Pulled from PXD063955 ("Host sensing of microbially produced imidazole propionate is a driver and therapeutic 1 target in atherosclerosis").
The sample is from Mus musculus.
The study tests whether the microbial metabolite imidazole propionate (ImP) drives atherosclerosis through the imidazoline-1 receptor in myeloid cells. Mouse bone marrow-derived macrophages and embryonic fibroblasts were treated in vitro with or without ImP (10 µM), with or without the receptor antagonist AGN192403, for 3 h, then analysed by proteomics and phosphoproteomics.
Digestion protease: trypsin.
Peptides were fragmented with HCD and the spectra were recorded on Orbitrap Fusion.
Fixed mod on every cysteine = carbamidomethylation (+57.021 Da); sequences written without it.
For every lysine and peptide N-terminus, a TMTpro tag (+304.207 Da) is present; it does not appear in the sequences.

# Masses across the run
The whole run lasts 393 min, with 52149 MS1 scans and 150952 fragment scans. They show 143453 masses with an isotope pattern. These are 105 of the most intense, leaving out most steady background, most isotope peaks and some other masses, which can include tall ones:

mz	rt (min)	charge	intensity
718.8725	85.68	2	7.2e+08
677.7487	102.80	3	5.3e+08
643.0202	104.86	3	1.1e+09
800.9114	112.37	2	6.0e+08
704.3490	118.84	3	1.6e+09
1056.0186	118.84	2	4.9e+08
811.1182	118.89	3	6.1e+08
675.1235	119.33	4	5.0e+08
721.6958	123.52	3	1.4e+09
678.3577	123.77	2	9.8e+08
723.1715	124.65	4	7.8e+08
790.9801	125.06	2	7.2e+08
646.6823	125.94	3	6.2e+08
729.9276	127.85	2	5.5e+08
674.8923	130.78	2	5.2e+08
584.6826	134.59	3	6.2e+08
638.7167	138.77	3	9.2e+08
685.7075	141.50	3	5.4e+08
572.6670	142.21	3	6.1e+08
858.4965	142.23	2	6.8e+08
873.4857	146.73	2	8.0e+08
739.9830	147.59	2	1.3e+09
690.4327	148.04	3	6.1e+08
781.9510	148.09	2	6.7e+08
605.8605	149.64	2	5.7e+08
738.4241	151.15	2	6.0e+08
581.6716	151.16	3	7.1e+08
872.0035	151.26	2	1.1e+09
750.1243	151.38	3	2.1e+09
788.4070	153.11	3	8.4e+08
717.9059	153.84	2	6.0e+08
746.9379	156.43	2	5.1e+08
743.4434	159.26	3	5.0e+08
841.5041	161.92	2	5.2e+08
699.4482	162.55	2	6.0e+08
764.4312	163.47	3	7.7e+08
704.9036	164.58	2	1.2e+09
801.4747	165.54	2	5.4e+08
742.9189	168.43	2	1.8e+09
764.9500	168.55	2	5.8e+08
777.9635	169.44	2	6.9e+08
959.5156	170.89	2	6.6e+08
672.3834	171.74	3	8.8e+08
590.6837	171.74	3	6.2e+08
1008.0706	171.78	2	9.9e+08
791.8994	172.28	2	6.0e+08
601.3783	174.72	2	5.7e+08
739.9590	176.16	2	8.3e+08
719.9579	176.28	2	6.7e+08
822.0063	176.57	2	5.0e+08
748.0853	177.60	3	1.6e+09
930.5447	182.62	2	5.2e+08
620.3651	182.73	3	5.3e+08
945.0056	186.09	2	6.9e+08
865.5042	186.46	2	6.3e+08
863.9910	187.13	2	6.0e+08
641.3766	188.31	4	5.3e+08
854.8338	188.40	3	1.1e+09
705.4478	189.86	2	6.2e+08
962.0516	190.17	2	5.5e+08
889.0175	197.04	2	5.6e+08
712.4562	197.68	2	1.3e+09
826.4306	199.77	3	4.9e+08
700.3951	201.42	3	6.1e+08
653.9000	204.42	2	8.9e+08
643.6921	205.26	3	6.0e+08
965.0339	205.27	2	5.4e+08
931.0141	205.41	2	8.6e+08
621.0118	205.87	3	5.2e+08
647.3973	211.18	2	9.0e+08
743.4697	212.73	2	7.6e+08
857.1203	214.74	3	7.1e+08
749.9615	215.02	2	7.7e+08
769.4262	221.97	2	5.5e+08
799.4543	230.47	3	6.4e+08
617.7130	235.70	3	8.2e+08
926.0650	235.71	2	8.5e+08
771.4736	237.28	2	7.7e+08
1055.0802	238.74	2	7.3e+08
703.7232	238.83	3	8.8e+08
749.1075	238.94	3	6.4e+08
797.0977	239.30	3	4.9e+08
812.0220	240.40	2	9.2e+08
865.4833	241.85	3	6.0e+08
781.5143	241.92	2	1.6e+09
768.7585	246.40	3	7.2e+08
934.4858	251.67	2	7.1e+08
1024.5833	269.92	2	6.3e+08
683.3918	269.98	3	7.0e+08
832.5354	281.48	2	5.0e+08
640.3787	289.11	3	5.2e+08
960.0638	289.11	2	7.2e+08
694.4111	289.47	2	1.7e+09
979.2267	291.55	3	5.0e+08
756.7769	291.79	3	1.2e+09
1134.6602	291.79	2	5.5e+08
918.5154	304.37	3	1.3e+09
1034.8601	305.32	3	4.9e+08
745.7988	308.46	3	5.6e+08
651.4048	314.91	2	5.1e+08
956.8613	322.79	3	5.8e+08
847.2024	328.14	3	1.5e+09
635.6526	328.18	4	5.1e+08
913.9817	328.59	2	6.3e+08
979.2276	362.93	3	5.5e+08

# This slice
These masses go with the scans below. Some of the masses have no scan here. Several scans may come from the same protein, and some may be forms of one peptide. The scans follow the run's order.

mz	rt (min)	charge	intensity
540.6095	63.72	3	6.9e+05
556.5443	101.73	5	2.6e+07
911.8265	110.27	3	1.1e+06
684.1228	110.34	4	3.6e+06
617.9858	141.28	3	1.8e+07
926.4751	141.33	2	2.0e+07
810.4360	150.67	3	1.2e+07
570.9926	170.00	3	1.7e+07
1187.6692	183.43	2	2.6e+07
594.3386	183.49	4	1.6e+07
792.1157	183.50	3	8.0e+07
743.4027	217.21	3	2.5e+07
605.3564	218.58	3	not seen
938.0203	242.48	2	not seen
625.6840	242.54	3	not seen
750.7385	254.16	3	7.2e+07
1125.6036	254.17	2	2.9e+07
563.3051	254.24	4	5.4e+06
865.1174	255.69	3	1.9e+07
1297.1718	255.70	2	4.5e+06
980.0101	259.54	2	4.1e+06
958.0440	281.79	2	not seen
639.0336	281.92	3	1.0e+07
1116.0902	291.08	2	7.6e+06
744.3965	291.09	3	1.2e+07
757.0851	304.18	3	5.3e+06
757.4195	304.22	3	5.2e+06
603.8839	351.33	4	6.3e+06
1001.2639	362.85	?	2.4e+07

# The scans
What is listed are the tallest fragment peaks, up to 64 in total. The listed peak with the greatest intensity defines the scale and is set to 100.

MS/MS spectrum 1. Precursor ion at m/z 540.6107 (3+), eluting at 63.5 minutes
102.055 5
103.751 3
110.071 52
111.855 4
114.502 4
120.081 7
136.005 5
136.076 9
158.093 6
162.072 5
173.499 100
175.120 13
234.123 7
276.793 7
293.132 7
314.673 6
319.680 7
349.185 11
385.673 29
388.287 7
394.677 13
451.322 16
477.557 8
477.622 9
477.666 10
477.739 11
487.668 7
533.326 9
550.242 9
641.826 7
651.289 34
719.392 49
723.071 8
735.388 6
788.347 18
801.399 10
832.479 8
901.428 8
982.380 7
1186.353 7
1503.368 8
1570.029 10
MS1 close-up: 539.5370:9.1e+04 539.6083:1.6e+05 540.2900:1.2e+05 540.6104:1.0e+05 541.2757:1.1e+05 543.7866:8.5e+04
Ion assignments: 175.120 -> y1; 550.242 -> y4; 651.289 -> y5; 788.347 -> y6; 394.677 -> y6 2+; 901.428 -> y7; 533.326 -> b2; 719.392 -> b4; 832.479 -> b5; 158.093 -> y1-NH3; 385.673 -> y6-H2O 2+; 110.071 -> Imm-H
Leading candidate: LDADIHTNTCR, confident
From: Selenocysteine-specific elongation factor (Eefsec, Q9JHW4)

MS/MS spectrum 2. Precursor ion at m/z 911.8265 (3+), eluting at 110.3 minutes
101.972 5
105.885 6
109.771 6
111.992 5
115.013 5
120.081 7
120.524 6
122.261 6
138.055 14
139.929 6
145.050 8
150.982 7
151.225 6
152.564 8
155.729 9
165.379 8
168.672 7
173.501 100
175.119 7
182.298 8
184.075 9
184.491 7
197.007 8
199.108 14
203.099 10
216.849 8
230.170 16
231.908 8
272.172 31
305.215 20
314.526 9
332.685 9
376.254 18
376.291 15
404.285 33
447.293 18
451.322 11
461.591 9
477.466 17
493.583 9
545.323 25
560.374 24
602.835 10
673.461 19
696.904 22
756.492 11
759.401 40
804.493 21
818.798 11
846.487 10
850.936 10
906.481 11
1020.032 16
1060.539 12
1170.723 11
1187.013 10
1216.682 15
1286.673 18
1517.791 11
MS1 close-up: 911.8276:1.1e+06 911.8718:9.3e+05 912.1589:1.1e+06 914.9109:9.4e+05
Ion assignments: 451.322 -> y1; 804.493 -> y4; 545.323 -> y6 2+; 602.835 -> y7 2+; 1517.791 -> y10; 759.401 -> y10 2+; 376.254 -> b1; 447.293 -> b2; 560.374 -> b3; 673.461 -> b4; 1216.682 -> b9; 756.492 -> b5-H2O; 305.215 -> intact tag
Leading candidate: AALLTQQADSPEDREPQQK, confident
From: Zinc phosphodiesterase ELAC protein 2 (Elac2, Q80Y81)

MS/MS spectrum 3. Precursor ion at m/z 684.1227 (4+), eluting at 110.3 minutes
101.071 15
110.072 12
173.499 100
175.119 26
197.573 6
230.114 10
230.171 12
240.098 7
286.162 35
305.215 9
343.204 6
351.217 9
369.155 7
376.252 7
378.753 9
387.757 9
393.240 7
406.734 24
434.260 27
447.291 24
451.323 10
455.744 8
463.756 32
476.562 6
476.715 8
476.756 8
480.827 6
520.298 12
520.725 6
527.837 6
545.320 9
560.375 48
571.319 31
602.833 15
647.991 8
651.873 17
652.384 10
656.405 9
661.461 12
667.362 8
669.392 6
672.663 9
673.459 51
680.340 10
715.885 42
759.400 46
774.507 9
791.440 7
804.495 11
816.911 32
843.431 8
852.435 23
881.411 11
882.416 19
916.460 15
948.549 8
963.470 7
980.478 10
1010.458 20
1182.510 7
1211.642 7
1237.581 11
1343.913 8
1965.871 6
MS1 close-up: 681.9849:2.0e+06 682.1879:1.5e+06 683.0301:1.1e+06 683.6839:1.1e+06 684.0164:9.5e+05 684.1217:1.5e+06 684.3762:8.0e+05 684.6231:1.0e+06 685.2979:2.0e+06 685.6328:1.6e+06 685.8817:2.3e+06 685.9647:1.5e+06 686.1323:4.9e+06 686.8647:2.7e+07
Same neutral mass as scan 2, at another charge and at about the same time. Recurring here: that scan's b2, b3, b4, y1, y4, y6 2+, y7 2+ and y10 2+.
Ion assignments: 451.323 -> y1; 804.495 -> y4; 545.320 -> y6 2+; 602.833 -> y7 2+; 667.362 -> y8 2+; 715.885 -> y9 2+; 759.400 -> y10 2+; 816.911 -> y11 2+; 852.435 -> y12 2+; 916.460 -> y13 2+; 980.478 -> y14 2+; 376.252 -> b1; 447.291 -> b2; 560.375 -> b3; 673.459 -> b4; 774.507 -> b5; 843.431 -> y12-H2O 2+; 101.071 -> Imm-Q; 305.215 -> intact tag
Leading candidate: AALLTQQADSPEDREPQQK, confident
From: Zinc phosphodiesterase ELAC protein 2 (Elac2, Q80Y81)

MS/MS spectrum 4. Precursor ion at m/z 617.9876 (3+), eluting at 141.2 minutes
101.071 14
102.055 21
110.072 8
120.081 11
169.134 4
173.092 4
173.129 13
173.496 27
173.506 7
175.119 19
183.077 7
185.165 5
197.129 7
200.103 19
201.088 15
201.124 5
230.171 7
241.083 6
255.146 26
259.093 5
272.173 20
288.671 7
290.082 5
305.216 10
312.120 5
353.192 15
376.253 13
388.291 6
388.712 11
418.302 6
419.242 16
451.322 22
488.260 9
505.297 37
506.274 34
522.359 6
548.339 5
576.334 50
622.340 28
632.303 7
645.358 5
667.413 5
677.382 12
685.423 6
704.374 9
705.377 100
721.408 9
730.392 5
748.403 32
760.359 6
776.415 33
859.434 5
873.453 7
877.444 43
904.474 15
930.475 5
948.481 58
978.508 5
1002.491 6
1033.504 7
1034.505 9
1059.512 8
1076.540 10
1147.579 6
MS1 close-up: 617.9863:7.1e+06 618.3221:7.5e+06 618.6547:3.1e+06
Ion assignments: 175.119 -> y1; 272.173 -> y2; 419.242 -> y3; 506.274 -> y4; 748.403 -> y6; 877.444 -> y7; 948.481 -> y8; 1076.540 -> y9; 1147.579 -> y10; 376.253 -> b1; 505.297 -> b2; 576.334 -> b3; 705.377 -> b4; 776.415 -> b5; 904.474 -> b6; 255.146 -> y2-NH3; 488.260 -> y4-H2O; 730.392 -> y6-H2O; 859.434 -> y7-H2O; 930.475 -> y8-H2O; 1059.512 -> y9-NH3; 548.339 -> a3; 677.382 -> a4; 173.092 -> EA-CO internal; 173.129 -> LS-CO internal; 183.077 -> EA-H2O internal; 200.103 -> AQ internal; 201.088 -> EA internal; 201.124 -> LS internal; 241.083 -> EE-H2O internal; 259.093 -> EE internal; 101.071 -> Imm-Q; 102.055 -> Imm-E; 120.081 -> Imm-F; 305.216 -> intact tag
Leading candidate: AEAEAQAEELSFPR, confident
From: Pyruvate carboxylase, mitochondrial (Pc, Q05920)

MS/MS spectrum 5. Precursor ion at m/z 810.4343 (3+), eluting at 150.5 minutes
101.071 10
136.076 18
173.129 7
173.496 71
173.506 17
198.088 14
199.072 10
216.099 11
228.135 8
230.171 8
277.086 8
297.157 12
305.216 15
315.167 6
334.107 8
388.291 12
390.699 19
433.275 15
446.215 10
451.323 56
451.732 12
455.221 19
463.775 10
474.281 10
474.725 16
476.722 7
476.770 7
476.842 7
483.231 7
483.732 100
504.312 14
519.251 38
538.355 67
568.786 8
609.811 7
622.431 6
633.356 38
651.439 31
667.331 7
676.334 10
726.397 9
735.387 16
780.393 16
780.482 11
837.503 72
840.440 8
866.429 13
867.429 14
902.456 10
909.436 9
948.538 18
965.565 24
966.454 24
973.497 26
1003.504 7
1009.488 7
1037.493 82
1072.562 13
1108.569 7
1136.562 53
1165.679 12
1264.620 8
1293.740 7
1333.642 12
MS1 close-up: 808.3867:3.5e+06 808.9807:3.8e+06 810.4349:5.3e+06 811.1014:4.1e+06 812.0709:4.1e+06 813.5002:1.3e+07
Ion assignments: 451.323 -> y1; 538.355 -> y2; 651.439 -> y3; 780.482 -> y4; 837.503 -> y5; 965.565 -> y6; 1165.679 -> y8; 1293.740 -> y9; 433.275 -> b1; 504.312 -> b2; 633.356 -> b3; 780.393 -> b4; 909.436 -> b5; 966.454 -> b6; 1037.493 -> b7; 1136.562 -> b8; 1264.620 -> b9; 948.538 -> y6-NH3; 474.281 -> y6-H2O 2+; 902.456 -> b6-CH4SO; 973.497 -> b7-CH4SO; 1072.562 -> b8-CH4SO; 1333.642 -> b10-H2O; 1108.569 -> a8; 198.088 -> QS-H2O internal; 216.099 -> QS internal; 228.135 -> VQ internal; 277.086 -> EM[Oxidation] internal; 297.157 -> VQS-H2O internal; 315.167 -> VQS internal; 334.107 -> M[Oxidation]EG internal; 101.071 -> Imm-Q; 305.216 -> intact tag
Leading candidate: QAEM[Oxidation]EGAVQSIQGELSK, confident
From: Caveolae-associated protein 1 (Cavin1, O54724)

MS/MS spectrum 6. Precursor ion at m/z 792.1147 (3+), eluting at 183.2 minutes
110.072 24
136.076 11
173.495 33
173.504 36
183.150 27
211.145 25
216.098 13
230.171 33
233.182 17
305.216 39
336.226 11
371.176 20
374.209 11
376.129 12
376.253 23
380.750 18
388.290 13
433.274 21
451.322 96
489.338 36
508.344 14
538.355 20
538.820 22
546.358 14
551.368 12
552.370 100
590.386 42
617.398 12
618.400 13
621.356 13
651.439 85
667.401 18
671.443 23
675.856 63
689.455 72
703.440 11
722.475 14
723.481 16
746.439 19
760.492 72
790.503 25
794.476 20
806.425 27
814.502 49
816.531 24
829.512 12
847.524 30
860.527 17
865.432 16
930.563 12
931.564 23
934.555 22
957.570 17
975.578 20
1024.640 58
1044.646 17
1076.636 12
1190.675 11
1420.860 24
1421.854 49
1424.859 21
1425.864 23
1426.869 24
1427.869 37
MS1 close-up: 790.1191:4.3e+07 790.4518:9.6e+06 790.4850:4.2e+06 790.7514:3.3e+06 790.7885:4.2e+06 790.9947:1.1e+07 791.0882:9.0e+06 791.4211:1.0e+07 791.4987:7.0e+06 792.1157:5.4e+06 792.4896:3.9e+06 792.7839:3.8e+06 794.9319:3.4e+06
Ion assignments: 451.322 -> y1; 552.370 -> y2; 651.439 -> y3; 814.502 -> y4; 1024.640 -> y6; 376.253 -> b1; 489.338 -> b2; 590.386 -> b3; 689.455 -> b4; 760.492 -> b5; 847.524 -> b6; 975.578 -> b7; 1076.636 -> b8; 1190.675 -> b9; 671.443 -> b4-H2O; 829.512 -> b6-H2O; 957.570 -> b7-H2O; 183.150 -> PL-CO internal; 211.145 -> PL internal; 216.098 -> SQ internal; 371.176 -> CPL internal; 374.209 -> PLY internal; 376.129 -> TNC internal; 136.076 -> Imm-Y; 305.216 -> intact tag
Leading candidate: AITVASQTNCPLYVTK, confident
From: Dihydropyrimidinase-related protein 3 (Dpysl3, Q62188)

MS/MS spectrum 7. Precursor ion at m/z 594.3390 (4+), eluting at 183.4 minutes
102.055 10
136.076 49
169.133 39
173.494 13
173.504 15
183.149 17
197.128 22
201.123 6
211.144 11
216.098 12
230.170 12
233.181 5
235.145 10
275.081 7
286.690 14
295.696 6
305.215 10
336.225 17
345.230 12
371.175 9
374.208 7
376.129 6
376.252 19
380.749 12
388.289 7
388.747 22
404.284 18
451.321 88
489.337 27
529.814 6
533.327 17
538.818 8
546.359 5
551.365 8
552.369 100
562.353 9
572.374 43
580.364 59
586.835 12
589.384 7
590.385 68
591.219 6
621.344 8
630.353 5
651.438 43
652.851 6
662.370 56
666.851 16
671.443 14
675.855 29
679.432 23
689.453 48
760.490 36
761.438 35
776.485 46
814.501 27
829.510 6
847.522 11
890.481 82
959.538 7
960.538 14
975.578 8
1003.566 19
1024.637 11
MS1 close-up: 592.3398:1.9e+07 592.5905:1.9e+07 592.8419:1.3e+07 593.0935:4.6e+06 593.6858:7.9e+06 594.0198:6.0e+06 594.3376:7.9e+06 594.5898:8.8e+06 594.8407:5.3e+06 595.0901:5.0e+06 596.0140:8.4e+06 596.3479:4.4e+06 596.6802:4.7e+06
The same neutral mass as scan 6, in a different charge state and at about the same time. Shared peaks include that scan's b5, b6, b7, y1, y2, y3, y4 and y6.
Ion assignments: 451.321 -> y1; 552.369 -> y2; 651.438 -> y3; 814.501 -> y4; 1024.637 -> y6; 376.252 -> b1; 489.337 -> b2; 590.385 -> b3; 689.453 -> b4; 760.490 -> b5; 847.522 -> b6; 975.578 -> b7; 572.374 -> b3-H2O; 671.443 -> b4-H2O; 829.510 -> b6-H2O; 183.149 -> PL-CO internal; 201.123 -> TV internal; 211.144 -> PL internal; 216.098 -> SQ internal; 275.081 -> NC internal; 371.175 -> CPL internal; 374.208 -> PLY internal; 376.129 -> TNC internal; 136.076 -> Imm-Y; 305.215 -> intact tag
Leading candidate: AITVASQTNCPLYVTK, confident
From: Dihydropyrimidinase-related protein 3 (Dpysl3, Q62188)

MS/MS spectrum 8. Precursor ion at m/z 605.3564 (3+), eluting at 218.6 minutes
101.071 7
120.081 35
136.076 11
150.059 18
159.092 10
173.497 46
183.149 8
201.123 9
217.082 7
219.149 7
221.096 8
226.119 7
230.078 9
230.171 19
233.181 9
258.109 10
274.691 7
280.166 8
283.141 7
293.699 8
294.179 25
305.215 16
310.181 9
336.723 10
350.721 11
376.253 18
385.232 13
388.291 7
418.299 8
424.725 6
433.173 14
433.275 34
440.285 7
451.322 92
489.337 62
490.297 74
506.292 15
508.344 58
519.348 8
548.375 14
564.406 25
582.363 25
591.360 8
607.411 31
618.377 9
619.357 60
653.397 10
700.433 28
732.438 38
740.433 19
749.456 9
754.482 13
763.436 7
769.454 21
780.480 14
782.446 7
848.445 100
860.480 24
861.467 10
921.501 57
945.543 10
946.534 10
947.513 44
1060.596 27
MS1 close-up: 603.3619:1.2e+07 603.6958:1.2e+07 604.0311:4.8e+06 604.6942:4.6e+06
Ion assignments: 451.322 -> y1; 582.363 -> y2; 653.397 -> y3; 740.433 -> y4; 490.297 -> b2; 700.433 -> b4; 101.071 -> Imm-Q; 305.215 -> intact tag
Leading candidate: GQPLCVLSAMK isolated at M+2, fairly confident
From: Pyruvate carboxylase, mitochondrial (Pc, Q05920)

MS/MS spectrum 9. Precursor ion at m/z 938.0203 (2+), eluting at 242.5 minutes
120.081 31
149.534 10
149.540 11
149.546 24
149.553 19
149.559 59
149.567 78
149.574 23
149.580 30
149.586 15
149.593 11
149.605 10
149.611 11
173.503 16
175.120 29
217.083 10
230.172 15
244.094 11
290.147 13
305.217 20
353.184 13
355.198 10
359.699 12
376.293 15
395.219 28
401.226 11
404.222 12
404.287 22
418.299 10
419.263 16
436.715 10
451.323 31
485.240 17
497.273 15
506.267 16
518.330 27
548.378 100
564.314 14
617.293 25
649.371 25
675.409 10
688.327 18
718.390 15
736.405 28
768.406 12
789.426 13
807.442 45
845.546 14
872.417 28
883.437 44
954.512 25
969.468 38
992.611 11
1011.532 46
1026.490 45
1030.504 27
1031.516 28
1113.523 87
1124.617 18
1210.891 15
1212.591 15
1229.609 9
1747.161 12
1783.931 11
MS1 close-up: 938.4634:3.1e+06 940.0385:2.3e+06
Ion assignments: 451.323 -> y1; 548.378 -> y2; 845.546 -> y5; 992.611 -> y6; 404.287 -> b1; 564.314 -> b2; 768.406 -> b4; 883.437 -> b5; 1030.504 -> b6; 376.293 -> a1; 120.081 -> Imm-F; 305.217 -> intact tag; 1031.516 -> b6 isotope
Leading candidate: VCFGDFPTVPK, confident
From: Zinc phosphodiesterase ELAC protein 2 (Elac2, Q80Y81)

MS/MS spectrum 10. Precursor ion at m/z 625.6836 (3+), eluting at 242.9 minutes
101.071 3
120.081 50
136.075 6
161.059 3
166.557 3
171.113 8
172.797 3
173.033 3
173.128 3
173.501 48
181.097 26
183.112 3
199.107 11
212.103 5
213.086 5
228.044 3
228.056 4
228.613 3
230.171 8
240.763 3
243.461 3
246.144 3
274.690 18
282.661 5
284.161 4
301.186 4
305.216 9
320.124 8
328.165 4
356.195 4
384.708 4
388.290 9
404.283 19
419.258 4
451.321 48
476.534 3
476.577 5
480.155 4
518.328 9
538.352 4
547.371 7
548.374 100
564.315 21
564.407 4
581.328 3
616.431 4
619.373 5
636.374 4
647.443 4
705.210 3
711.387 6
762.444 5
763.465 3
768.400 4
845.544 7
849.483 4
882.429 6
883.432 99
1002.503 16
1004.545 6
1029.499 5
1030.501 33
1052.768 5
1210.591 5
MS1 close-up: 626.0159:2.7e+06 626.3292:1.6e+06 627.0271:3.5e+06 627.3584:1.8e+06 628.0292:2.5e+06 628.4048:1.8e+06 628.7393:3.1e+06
Same neutral mass as scan 9, in a different charge state and at about the same time. Recurring here: scan 9's b1, b2, b4, b5, b6, y1, y2 and y5.
Ion assignments: 451.321 -> y1; 548.374 -> y2; 274.690 -> y2 2+; 647.443 -> y3; 845.544 -> y5; 404.283 -> b1; 564.315 -> b2; 711.387 -> b3; 768.400 -> b4; 883.432 -> b5; 1030.501 -> b6; 1210.591 -> b8-H2O; 1002.503 -> a6; 171.113 -> PT-CO internal; 181.097 -> PT-H2O internal; 199.107 -> PT internal; 320.124 -> FGD internal; 480.155 -> CFGD internal; 120.081 -> Imm-F; 305.216 -> intact tag
Leading candidate: VCFGDFPTVPK, confident
From: Zinc phosphodiesterase ELAC protein 2 (Elac2, Q80Y81)

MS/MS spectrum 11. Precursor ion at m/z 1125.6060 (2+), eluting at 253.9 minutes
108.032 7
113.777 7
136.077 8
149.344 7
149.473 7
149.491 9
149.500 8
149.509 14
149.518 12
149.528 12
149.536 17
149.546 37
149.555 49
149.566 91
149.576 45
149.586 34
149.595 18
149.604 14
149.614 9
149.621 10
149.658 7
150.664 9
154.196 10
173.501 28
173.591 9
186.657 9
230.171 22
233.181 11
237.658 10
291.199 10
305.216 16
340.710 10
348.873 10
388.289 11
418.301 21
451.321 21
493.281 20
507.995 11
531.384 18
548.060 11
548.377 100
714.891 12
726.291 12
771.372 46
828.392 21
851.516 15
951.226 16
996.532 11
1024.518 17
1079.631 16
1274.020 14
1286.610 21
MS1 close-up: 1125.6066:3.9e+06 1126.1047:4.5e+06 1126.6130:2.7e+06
Ion assignments: 451.321 -> y1; 548.377 -> y2; 851.516 -> y5; 1079.631 -> y7; 493.281 -> b2; 771.372 -> b4; 828.392 -> b5; 1024.518 -> b7; 1286.610 -> b9; 136.077 -> Imm-Y; 305.216 -> intact tag
Leading candidate: GMYDGPVFDLTTTPK, confident
From: Dihydropyrimidinase-related protein 3 (Dpysl3, Q62188)

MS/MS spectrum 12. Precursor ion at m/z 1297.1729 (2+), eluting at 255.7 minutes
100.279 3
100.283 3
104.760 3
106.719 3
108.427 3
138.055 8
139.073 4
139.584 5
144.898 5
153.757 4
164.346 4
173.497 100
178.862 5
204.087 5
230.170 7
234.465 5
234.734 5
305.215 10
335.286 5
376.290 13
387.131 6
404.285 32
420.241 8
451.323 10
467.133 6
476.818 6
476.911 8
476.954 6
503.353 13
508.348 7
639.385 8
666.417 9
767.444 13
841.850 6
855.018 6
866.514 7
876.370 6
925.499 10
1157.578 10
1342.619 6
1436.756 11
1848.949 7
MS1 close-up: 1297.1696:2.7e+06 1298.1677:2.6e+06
Ion assignments: 451.323 -> y1; 508.348 -> y2; 639.385 -> y3; 767.444 -> y4; 866.514 -> y5; 1436.756 -> y10; 404.285 -> b1; 503.353 -> b2; 666.417 -> b3; 925.499 -> b6; 1157.578 -> b8; 376.290 -> a1; 305.215 -> intact tag
Leading candidate: VVYSGDTMPCEALVQMGK, confident
From: Zinc phosphodiesterase ELAC protein 2 (Elac2, Q80Y81)

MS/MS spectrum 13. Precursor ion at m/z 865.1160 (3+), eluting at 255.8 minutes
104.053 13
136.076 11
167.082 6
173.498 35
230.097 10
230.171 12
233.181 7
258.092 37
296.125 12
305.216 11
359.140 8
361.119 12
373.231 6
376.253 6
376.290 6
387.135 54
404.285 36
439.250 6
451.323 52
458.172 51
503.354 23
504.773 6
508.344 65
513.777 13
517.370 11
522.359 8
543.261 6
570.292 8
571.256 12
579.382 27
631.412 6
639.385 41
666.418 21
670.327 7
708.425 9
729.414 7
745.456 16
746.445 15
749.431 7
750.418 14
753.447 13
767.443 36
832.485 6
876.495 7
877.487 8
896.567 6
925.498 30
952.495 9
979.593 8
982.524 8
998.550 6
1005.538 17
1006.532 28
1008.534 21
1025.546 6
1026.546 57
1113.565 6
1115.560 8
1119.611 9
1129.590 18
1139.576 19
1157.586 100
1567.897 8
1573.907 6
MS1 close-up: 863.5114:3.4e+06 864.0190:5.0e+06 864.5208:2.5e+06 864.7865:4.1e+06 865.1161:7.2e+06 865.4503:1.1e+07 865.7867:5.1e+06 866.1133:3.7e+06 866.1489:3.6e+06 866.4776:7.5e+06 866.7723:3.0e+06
Same neutral mass as scan 12, in a different charge state and at about the same time. The peaks in common include scan 12's b2, b3, b6, b8, y1, y2, y3 and y4.
Ion assignments: 451.323 -> y1; 508.344 -> y2; 639.385 -> y3; 767.443 -> y4; 979.593 -> y6; 404.285 -> b1; 503.354 -> b2; 666.418 -> b3; 753.447 -> b4; 925.498 -> b6; 1026.546 -> b7; 1157.586 -> b8; 749.431 -> y4-H2O; 750.418 -> y4-NH3; 1008.534 -> b7-H2O; 1139.576 -> b8-H2O; 376.290 -> a1; 998.550 -> a7; 1129.590 -> a8; 230.097 -> PC-CO internal; 258.092 -> PC internal; 361.119 -> CEA internal; 387.135 -> PCE internal; 458.172 -> PCEA internal; 571.256 -> PCEAL internal; 670.327 -> PCEALV internal; 104.053 -> Imm-M; 136.076 -> Imm-Y; 305.216 -> intact tag
Leading candidate: VVYSGDTMPCEALVQMGK, confident
From: Zinc phosphodiesterase ELAC protein 2 (Elac2, Q80Y81)

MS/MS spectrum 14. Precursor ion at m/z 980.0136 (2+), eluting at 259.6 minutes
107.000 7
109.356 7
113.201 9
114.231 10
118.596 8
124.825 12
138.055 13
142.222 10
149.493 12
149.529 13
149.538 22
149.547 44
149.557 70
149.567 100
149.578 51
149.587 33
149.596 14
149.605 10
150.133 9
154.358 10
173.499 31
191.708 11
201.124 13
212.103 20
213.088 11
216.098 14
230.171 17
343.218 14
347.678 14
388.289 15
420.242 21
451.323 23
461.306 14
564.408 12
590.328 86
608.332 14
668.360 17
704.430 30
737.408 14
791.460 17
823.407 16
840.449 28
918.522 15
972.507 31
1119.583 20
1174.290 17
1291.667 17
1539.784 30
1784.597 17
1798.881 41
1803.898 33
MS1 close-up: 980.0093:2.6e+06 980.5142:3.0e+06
Ion assignments: 590.328 -> y5; 972.507 -> y9; 1119.583 -> y10; 1291.667 -> y12; 1539.784 -> y14; 420.242 -> b1; 668.360 -> b3; 840.449 -> b5
Leading candidate: DFTATFGPLDSLNTR, fairly confident
From: Pyruvate carboxylase, mitochondrial (Pc, Q05920)

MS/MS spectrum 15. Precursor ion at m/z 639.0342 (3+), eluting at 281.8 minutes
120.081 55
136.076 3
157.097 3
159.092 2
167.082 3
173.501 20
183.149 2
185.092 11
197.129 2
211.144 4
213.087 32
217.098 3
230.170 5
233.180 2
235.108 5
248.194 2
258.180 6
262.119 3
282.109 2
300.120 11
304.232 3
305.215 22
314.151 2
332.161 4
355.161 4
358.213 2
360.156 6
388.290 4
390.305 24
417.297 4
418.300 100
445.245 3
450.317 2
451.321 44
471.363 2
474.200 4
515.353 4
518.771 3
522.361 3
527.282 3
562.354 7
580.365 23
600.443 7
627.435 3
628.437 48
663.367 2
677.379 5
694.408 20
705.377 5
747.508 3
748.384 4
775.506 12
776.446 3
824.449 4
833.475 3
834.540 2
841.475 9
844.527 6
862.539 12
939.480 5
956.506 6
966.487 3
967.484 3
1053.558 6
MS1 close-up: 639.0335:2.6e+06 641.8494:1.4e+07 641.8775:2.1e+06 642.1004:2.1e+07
Ion assignments: 451.321 -> y1; 580.365 -> y2; 694.408 -> y3; 841.475 -> y4; 956.506 -> y5; 1053.558 -> y6; 527.282 -> y6 2+; 418.300 -> b1; 515.353 -> b2; 628.437 -> b3; 775.506 -> b4; 862.539 -> b5; 562.354 -> y2-H2O; 677.379 -> y3-NH3; 824.449 -> y4-NH3; 939.480 -> y5-NH3; 518.771 -> y6-NH3 2+; 844.527 -> b5-H2O; 390.305 -> a1; 600.443 -> a3; 747.508 -> a4; 834.540 -> a5; 157.097 -> SP-CO internal; 167.082 -> SP-H2O internal; 183.149 -> PL-CO internal; 185.092 -> SP internal; 211.144 -> PL internal; 213.087 -> PD internal; 217.098 -> FS-H2O internal; 235.108 -> FS internal; 262.119 -> FN internal; 282.109 -> SPD-H2O internal; 300.120 -> SPD internal; 314.151 -> FSP-H2O internal; 332.161 -> FSP internal; 358.213 -> PLF internal; 360.156 -> PDF internal; 445.245 -> PLFS internal; 474.200 -> PDFN internal; 120.081 -> Imm-F; 305.215 -> intact tag
Leading candidate: IPLFSPDFNEK, confident
From: Zinc phosphodiesterase ELAC protein 2 (Elac2, Q80Y81)

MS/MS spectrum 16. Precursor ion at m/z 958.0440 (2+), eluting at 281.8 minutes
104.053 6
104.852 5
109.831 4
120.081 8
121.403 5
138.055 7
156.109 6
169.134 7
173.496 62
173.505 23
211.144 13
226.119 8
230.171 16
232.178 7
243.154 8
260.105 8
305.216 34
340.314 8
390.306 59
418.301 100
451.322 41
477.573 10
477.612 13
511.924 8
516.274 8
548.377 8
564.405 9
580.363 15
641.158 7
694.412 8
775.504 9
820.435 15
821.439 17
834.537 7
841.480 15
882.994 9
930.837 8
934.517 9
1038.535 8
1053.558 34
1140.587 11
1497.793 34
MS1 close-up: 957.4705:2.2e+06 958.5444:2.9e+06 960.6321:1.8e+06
The same neutral mass as scan 15, in a different charge state and at about the same time. Shared peaks include scan 15's b1, b4, y1, y2, y3, y4 and y6.
Ion assignments: 451.322 -> y1; 580.363 -> y2; 694.412 -> y3; 841.480 -> y4; 1053.558 -> y6; 1140.587 -> y7; 1497.793 -> y10; 418.301 -> b1; 775.504 -> b4; 390.306 -> a1; 211.144 -> PL internal; 120.081 -> Imm-F; 305.216 -> intact tag
Leading candidate: IPLFSPDFNEK, confident
From: Zinc phosphodiesterase ELAC protein 2 (Elac2, Q80Y81)

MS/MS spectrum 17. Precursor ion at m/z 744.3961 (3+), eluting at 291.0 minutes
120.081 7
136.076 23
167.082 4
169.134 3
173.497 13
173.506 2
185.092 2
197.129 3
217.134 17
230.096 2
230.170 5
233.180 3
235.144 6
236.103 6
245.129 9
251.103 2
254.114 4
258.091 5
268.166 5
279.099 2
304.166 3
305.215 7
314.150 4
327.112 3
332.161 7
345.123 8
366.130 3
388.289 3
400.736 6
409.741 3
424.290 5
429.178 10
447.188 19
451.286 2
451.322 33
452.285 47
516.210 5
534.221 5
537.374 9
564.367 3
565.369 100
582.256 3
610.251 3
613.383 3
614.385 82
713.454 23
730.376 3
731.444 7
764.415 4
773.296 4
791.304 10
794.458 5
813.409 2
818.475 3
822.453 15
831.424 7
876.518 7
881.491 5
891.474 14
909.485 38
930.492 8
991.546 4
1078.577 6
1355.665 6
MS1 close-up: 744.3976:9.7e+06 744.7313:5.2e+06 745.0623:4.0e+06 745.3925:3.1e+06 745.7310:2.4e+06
Ion assignments: 451.322 -> y1; 614.385 -> y2; 713.454 -> y3; 876.518 -> y4; 991.546 -> y5; 1078.577 -> y6; 452.285 -> b1; 565.369 -> b2; 822.453 -> b4; 909.485 -> b5; 1355.665 -> b9; 891.474 -> b5-H2O; 424.290 -> a1; 537.374 -> a2; 794.458 -> a4; 881.491 -> a5; 167.082 -> SP-H2O internal; 185.092 -> SP internal; 217.134 -> PF-CO internal; 230.096 -> PC-CO internal; 245.129 -> PF internal; 251.103 -> DY-CO internal; 258.091 -> PC internal; 279.099 -> DY internal; 314.150 -> SPF-H2O internal; 327.112 -> PCS-H2O internal; 332.161 -> SPF internal; 345.123 -> PCS internal; 366.130 -> SDY internal; 447.188 -> PFSD internal; 610.251 -> PFSDY internal; 120.081 -> Imm-F; 136.076 -> Imm-Y; 305.215 -> intact tag
Leading candidate: FIPCSPFSDYVYK, confident
From: Dihydropyrimidinase-related protein 3 (Dpysl3, Q62188)

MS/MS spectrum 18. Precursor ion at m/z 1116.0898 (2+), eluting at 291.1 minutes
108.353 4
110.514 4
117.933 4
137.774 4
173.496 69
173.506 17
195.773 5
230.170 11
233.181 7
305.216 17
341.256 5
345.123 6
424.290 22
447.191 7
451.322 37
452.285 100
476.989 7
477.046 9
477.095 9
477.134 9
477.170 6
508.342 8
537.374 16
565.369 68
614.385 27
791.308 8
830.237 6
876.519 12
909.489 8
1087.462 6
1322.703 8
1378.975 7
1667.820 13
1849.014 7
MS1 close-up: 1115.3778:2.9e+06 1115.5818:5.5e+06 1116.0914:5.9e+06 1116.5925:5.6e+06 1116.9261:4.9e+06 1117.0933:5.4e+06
Same neutral mass as scan 17, in a different charge state and at about the same time. Recurring here: that scan's b1, b2, b5, y1, y2 and y4.
Ion assignments: 451.322 -> y1; 614.385 -> y2; 876.519 -> y4; 1322.703 -> y8; 452.285 -> b1; 565.369 -> b2; 909.489 -> b5; 424.290 -> a1; 537.374 -> a2; 345.123 -> PCS internal; 447.191 -> PFSD internal; 305.216 -> intact tag
Leading candidate: FIPCSPFSDYVYK, confident
From: Dihydropyrimidinase-related protein 3 (Dpysl3, Q62188)

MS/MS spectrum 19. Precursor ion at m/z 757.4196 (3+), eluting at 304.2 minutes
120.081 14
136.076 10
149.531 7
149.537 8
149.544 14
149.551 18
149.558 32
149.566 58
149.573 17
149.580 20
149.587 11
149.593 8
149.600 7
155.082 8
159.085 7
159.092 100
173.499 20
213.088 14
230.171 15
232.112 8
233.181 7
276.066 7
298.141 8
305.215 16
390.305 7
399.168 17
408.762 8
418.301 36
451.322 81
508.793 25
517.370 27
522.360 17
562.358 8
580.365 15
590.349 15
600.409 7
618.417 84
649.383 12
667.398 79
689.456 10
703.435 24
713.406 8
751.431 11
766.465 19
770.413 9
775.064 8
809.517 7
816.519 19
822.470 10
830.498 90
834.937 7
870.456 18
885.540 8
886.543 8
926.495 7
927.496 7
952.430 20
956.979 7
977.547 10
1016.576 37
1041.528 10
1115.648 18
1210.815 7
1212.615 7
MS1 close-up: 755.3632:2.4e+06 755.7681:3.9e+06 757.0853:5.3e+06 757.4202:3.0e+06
Ion assignments: 451.322 -> y1; 580.365 -> y2; 667.398 -> y3; 766.465 -> y4; 926.495 -> y5; 1041.528 -> y6; 418.301 -> b1; 517.370 -> b2; 618.417 -> b3; 830.498 -> b5; 1016.576 -> b6; 1115.648 -> b7; 562.358 -> y2-H2O; 649.383 -> y3-H2O; 600.409 -> b3-H2O; 390.305 -> a1; 213.088 -> PD internal; 276.066 -> DC internal; 399.168 -> PDW internal; 159.092 -> Imm-W; 305.215 -> intact tag; 927.496 -> y5 isotope
Leading candidate: IVTPDWVLDCVSEK isolated at M+1, confident
From: PAX-interacting protein 1 (Paxip1, Q6NZQ4)

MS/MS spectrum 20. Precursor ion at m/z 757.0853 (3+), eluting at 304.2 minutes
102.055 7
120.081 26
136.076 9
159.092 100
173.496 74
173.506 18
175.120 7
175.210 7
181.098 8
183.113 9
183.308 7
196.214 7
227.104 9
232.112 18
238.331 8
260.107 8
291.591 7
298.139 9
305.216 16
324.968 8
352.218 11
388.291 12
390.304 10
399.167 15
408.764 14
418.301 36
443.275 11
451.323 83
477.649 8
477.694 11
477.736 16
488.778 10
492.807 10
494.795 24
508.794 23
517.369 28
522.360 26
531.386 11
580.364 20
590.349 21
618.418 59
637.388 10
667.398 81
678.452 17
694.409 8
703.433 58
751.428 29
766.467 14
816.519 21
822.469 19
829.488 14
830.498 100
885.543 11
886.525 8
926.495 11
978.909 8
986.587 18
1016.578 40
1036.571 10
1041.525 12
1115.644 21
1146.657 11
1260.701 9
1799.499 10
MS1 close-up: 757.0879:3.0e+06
Ion assignments: 451.323 -> y1; 580.364 -> y2; 667.398 -> y3; 766.467 -> y4; 926.495 -> y5; 1041.525 -> y6; 418.301 -> b1; 517.369 -> b2; 618.418 -> b3; 830.498 -> b5; 1016.578 -> b6; 1115.644 -> b7; 390.304 -> a1; 232.112 -> CV-CO internal; 260.107 -> CV internal; 399.167 -> PDW internal; 102.055 -> Imm-E; 159.092 -> Imm-W; 305.216 -> intact tag
Leading candidate: IVTPDWVLDCVSEK, confident
From: PAX-interacting protein 1 (Paxip1, Q6NZQ4)

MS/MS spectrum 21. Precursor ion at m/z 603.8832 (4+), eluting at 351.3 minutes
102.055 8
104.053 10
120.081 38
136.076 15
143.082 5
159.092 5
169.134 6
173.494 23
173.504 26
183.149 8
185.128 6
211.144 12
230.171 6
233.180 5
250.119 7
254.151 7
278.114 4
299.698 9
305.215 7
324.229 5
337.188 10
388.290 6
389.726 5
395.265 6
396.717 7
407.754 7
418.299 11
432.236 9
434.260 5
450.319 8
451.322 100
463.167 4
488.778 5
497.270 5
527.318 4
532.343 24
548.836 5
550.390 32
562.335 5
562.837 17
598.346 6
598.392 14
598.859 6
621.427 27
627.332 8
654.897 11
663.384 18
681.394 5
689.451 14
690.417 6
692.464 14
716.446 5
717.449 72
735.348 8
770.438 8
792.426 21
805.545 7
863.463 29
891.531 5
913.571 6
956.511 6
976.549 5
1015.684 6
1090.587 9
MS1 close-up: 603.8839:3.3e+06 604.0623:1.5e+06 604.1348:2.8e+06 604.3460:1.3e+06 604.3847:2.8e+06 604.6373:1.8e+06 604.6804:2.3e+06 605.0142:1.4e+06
Ion assignments: 451.322 -> y1; 550.390 -> y2; 621.427 -> y3; 692.464 -> y4; 805.545 -> y5; 1015.684 -> y7; 434.260 -> b1; 717.449 -> b4; 913.571 -> b6; 689.451 -> a4; 254.151 -> PVG internal; 324.229 -> PII internal; 395.265 -> IAPI internal; 497.270 -> PVGTAA internal; 102.055 -> Imm-E; 305.215 -> intact tag
Leading candidate: ELGLPVGTAAIAPIIAAVK, confident
From: Zinc phosphodiesterase ELAC protein 2 (Elac2, Q80Y81)
Apparently also in the isolation window: LNMEAINYMAADGDFK (4+), giving 532.343 -> b2; 598.392 -> y2; 663.384 -> b3; 770.438 -> y4; 792.426 -> b4; 863.463 -> b5; 976.549 -> b6; 1090.587 -> b7

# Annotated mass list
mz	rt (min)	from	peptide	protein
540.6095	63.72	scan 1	LDADIHTNTCR	Eefsec
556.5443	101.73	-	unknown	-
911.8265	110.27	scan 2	AALLTQQADSPEDREPQQK	Elac2
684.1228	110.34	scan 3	AALLTQQADSPEDREPQQK	Elac2
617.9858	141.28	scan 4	AEAEAQAEELSFPR	Pc
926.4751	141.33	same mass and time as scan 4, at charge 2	AEAEAQAEELSFPR	Pc
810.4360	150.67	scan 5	QAEM[Oxidation]EGAVQSIQGELSK	Cavin1
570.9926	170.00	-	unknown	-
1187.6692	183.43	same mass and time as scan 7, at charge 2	AITVASQTNCPLYVTK	Dpysl3
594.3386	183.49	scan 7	AITVASQTNCPLYVTK	Dpysl3
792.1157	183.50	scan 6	AITVASQTNCPLYVTK	Dpysl3
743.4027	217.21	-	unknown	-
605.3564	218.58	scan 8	GQPLCVLSAMK isolated at M+2	Pc
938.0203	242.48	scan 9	VCFGDFPTVPK	Elac2
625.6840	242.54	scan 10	VCFGDFPTVPK	Elac2
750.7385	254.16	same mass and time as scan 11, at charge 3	GMYDGPVFDLTTTPK	Dpysl3
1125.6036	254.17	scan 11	GMYDGPVFDLTTTPK	Dpysl3
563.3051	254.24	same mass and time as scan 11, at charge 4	GMYDGPVFDLTTTPK	Dpysl3
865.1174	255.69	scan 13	VVYSGDTMPCEALVQMGK	Elac2
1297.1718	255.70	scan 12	VVYSGDTMPCEALVQMGK	Elac2
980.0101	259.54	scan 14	DFTATFGPLDSLNTR	Pc
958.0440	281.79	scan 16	IPLFSPDFNEK	Elac2
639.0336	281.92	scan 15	IPLFSPDFNEK	Elac2
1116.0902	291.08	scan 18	FIPCSPFSDYVYK	Dpysl3
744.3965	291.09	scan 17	FIPCSPFSDYVYK	Dpysl3
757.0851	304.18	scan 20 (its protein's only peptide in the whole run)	IVTPDWVLDCVSEK	Paxip1 (rests on one peptide)
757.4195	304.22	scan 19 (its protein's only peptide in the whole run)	IVTPDWVLDCVSEK isolated at M+1	Paxip1 (rests on one peptide)
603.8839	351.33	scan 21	ELGLPVGTAAIAPIIAAVK	Elac2
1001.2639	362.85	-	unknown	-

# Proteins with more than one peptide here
- Scans 2, 3, 9, 10, 12, 13, 15, 16 and 21: 5 peptides of Zinc phosphodiesterase ELAC protein 2 (Elac2, Q80Y81). These scans cover residues 257-275, 657-674, 728-738, 748-758 and 788-806 of its 831 residues.
- Scans 4, 8 and 14: 3 peptides of Pyruvate carboxylase, mitochondrial (Pc, Q05920). These scans cover residues 929-942, 1022-1036 and 1134-1144 of its 1178 residues.
- Scans 6, 7, 11, 17 and 18: 3 peptides of Dihydropyrimidinase-related protein 3 (Dpysl3, Q62188). These scans cover residues 239-254, 468-480 and 497-511 of its 570 residues.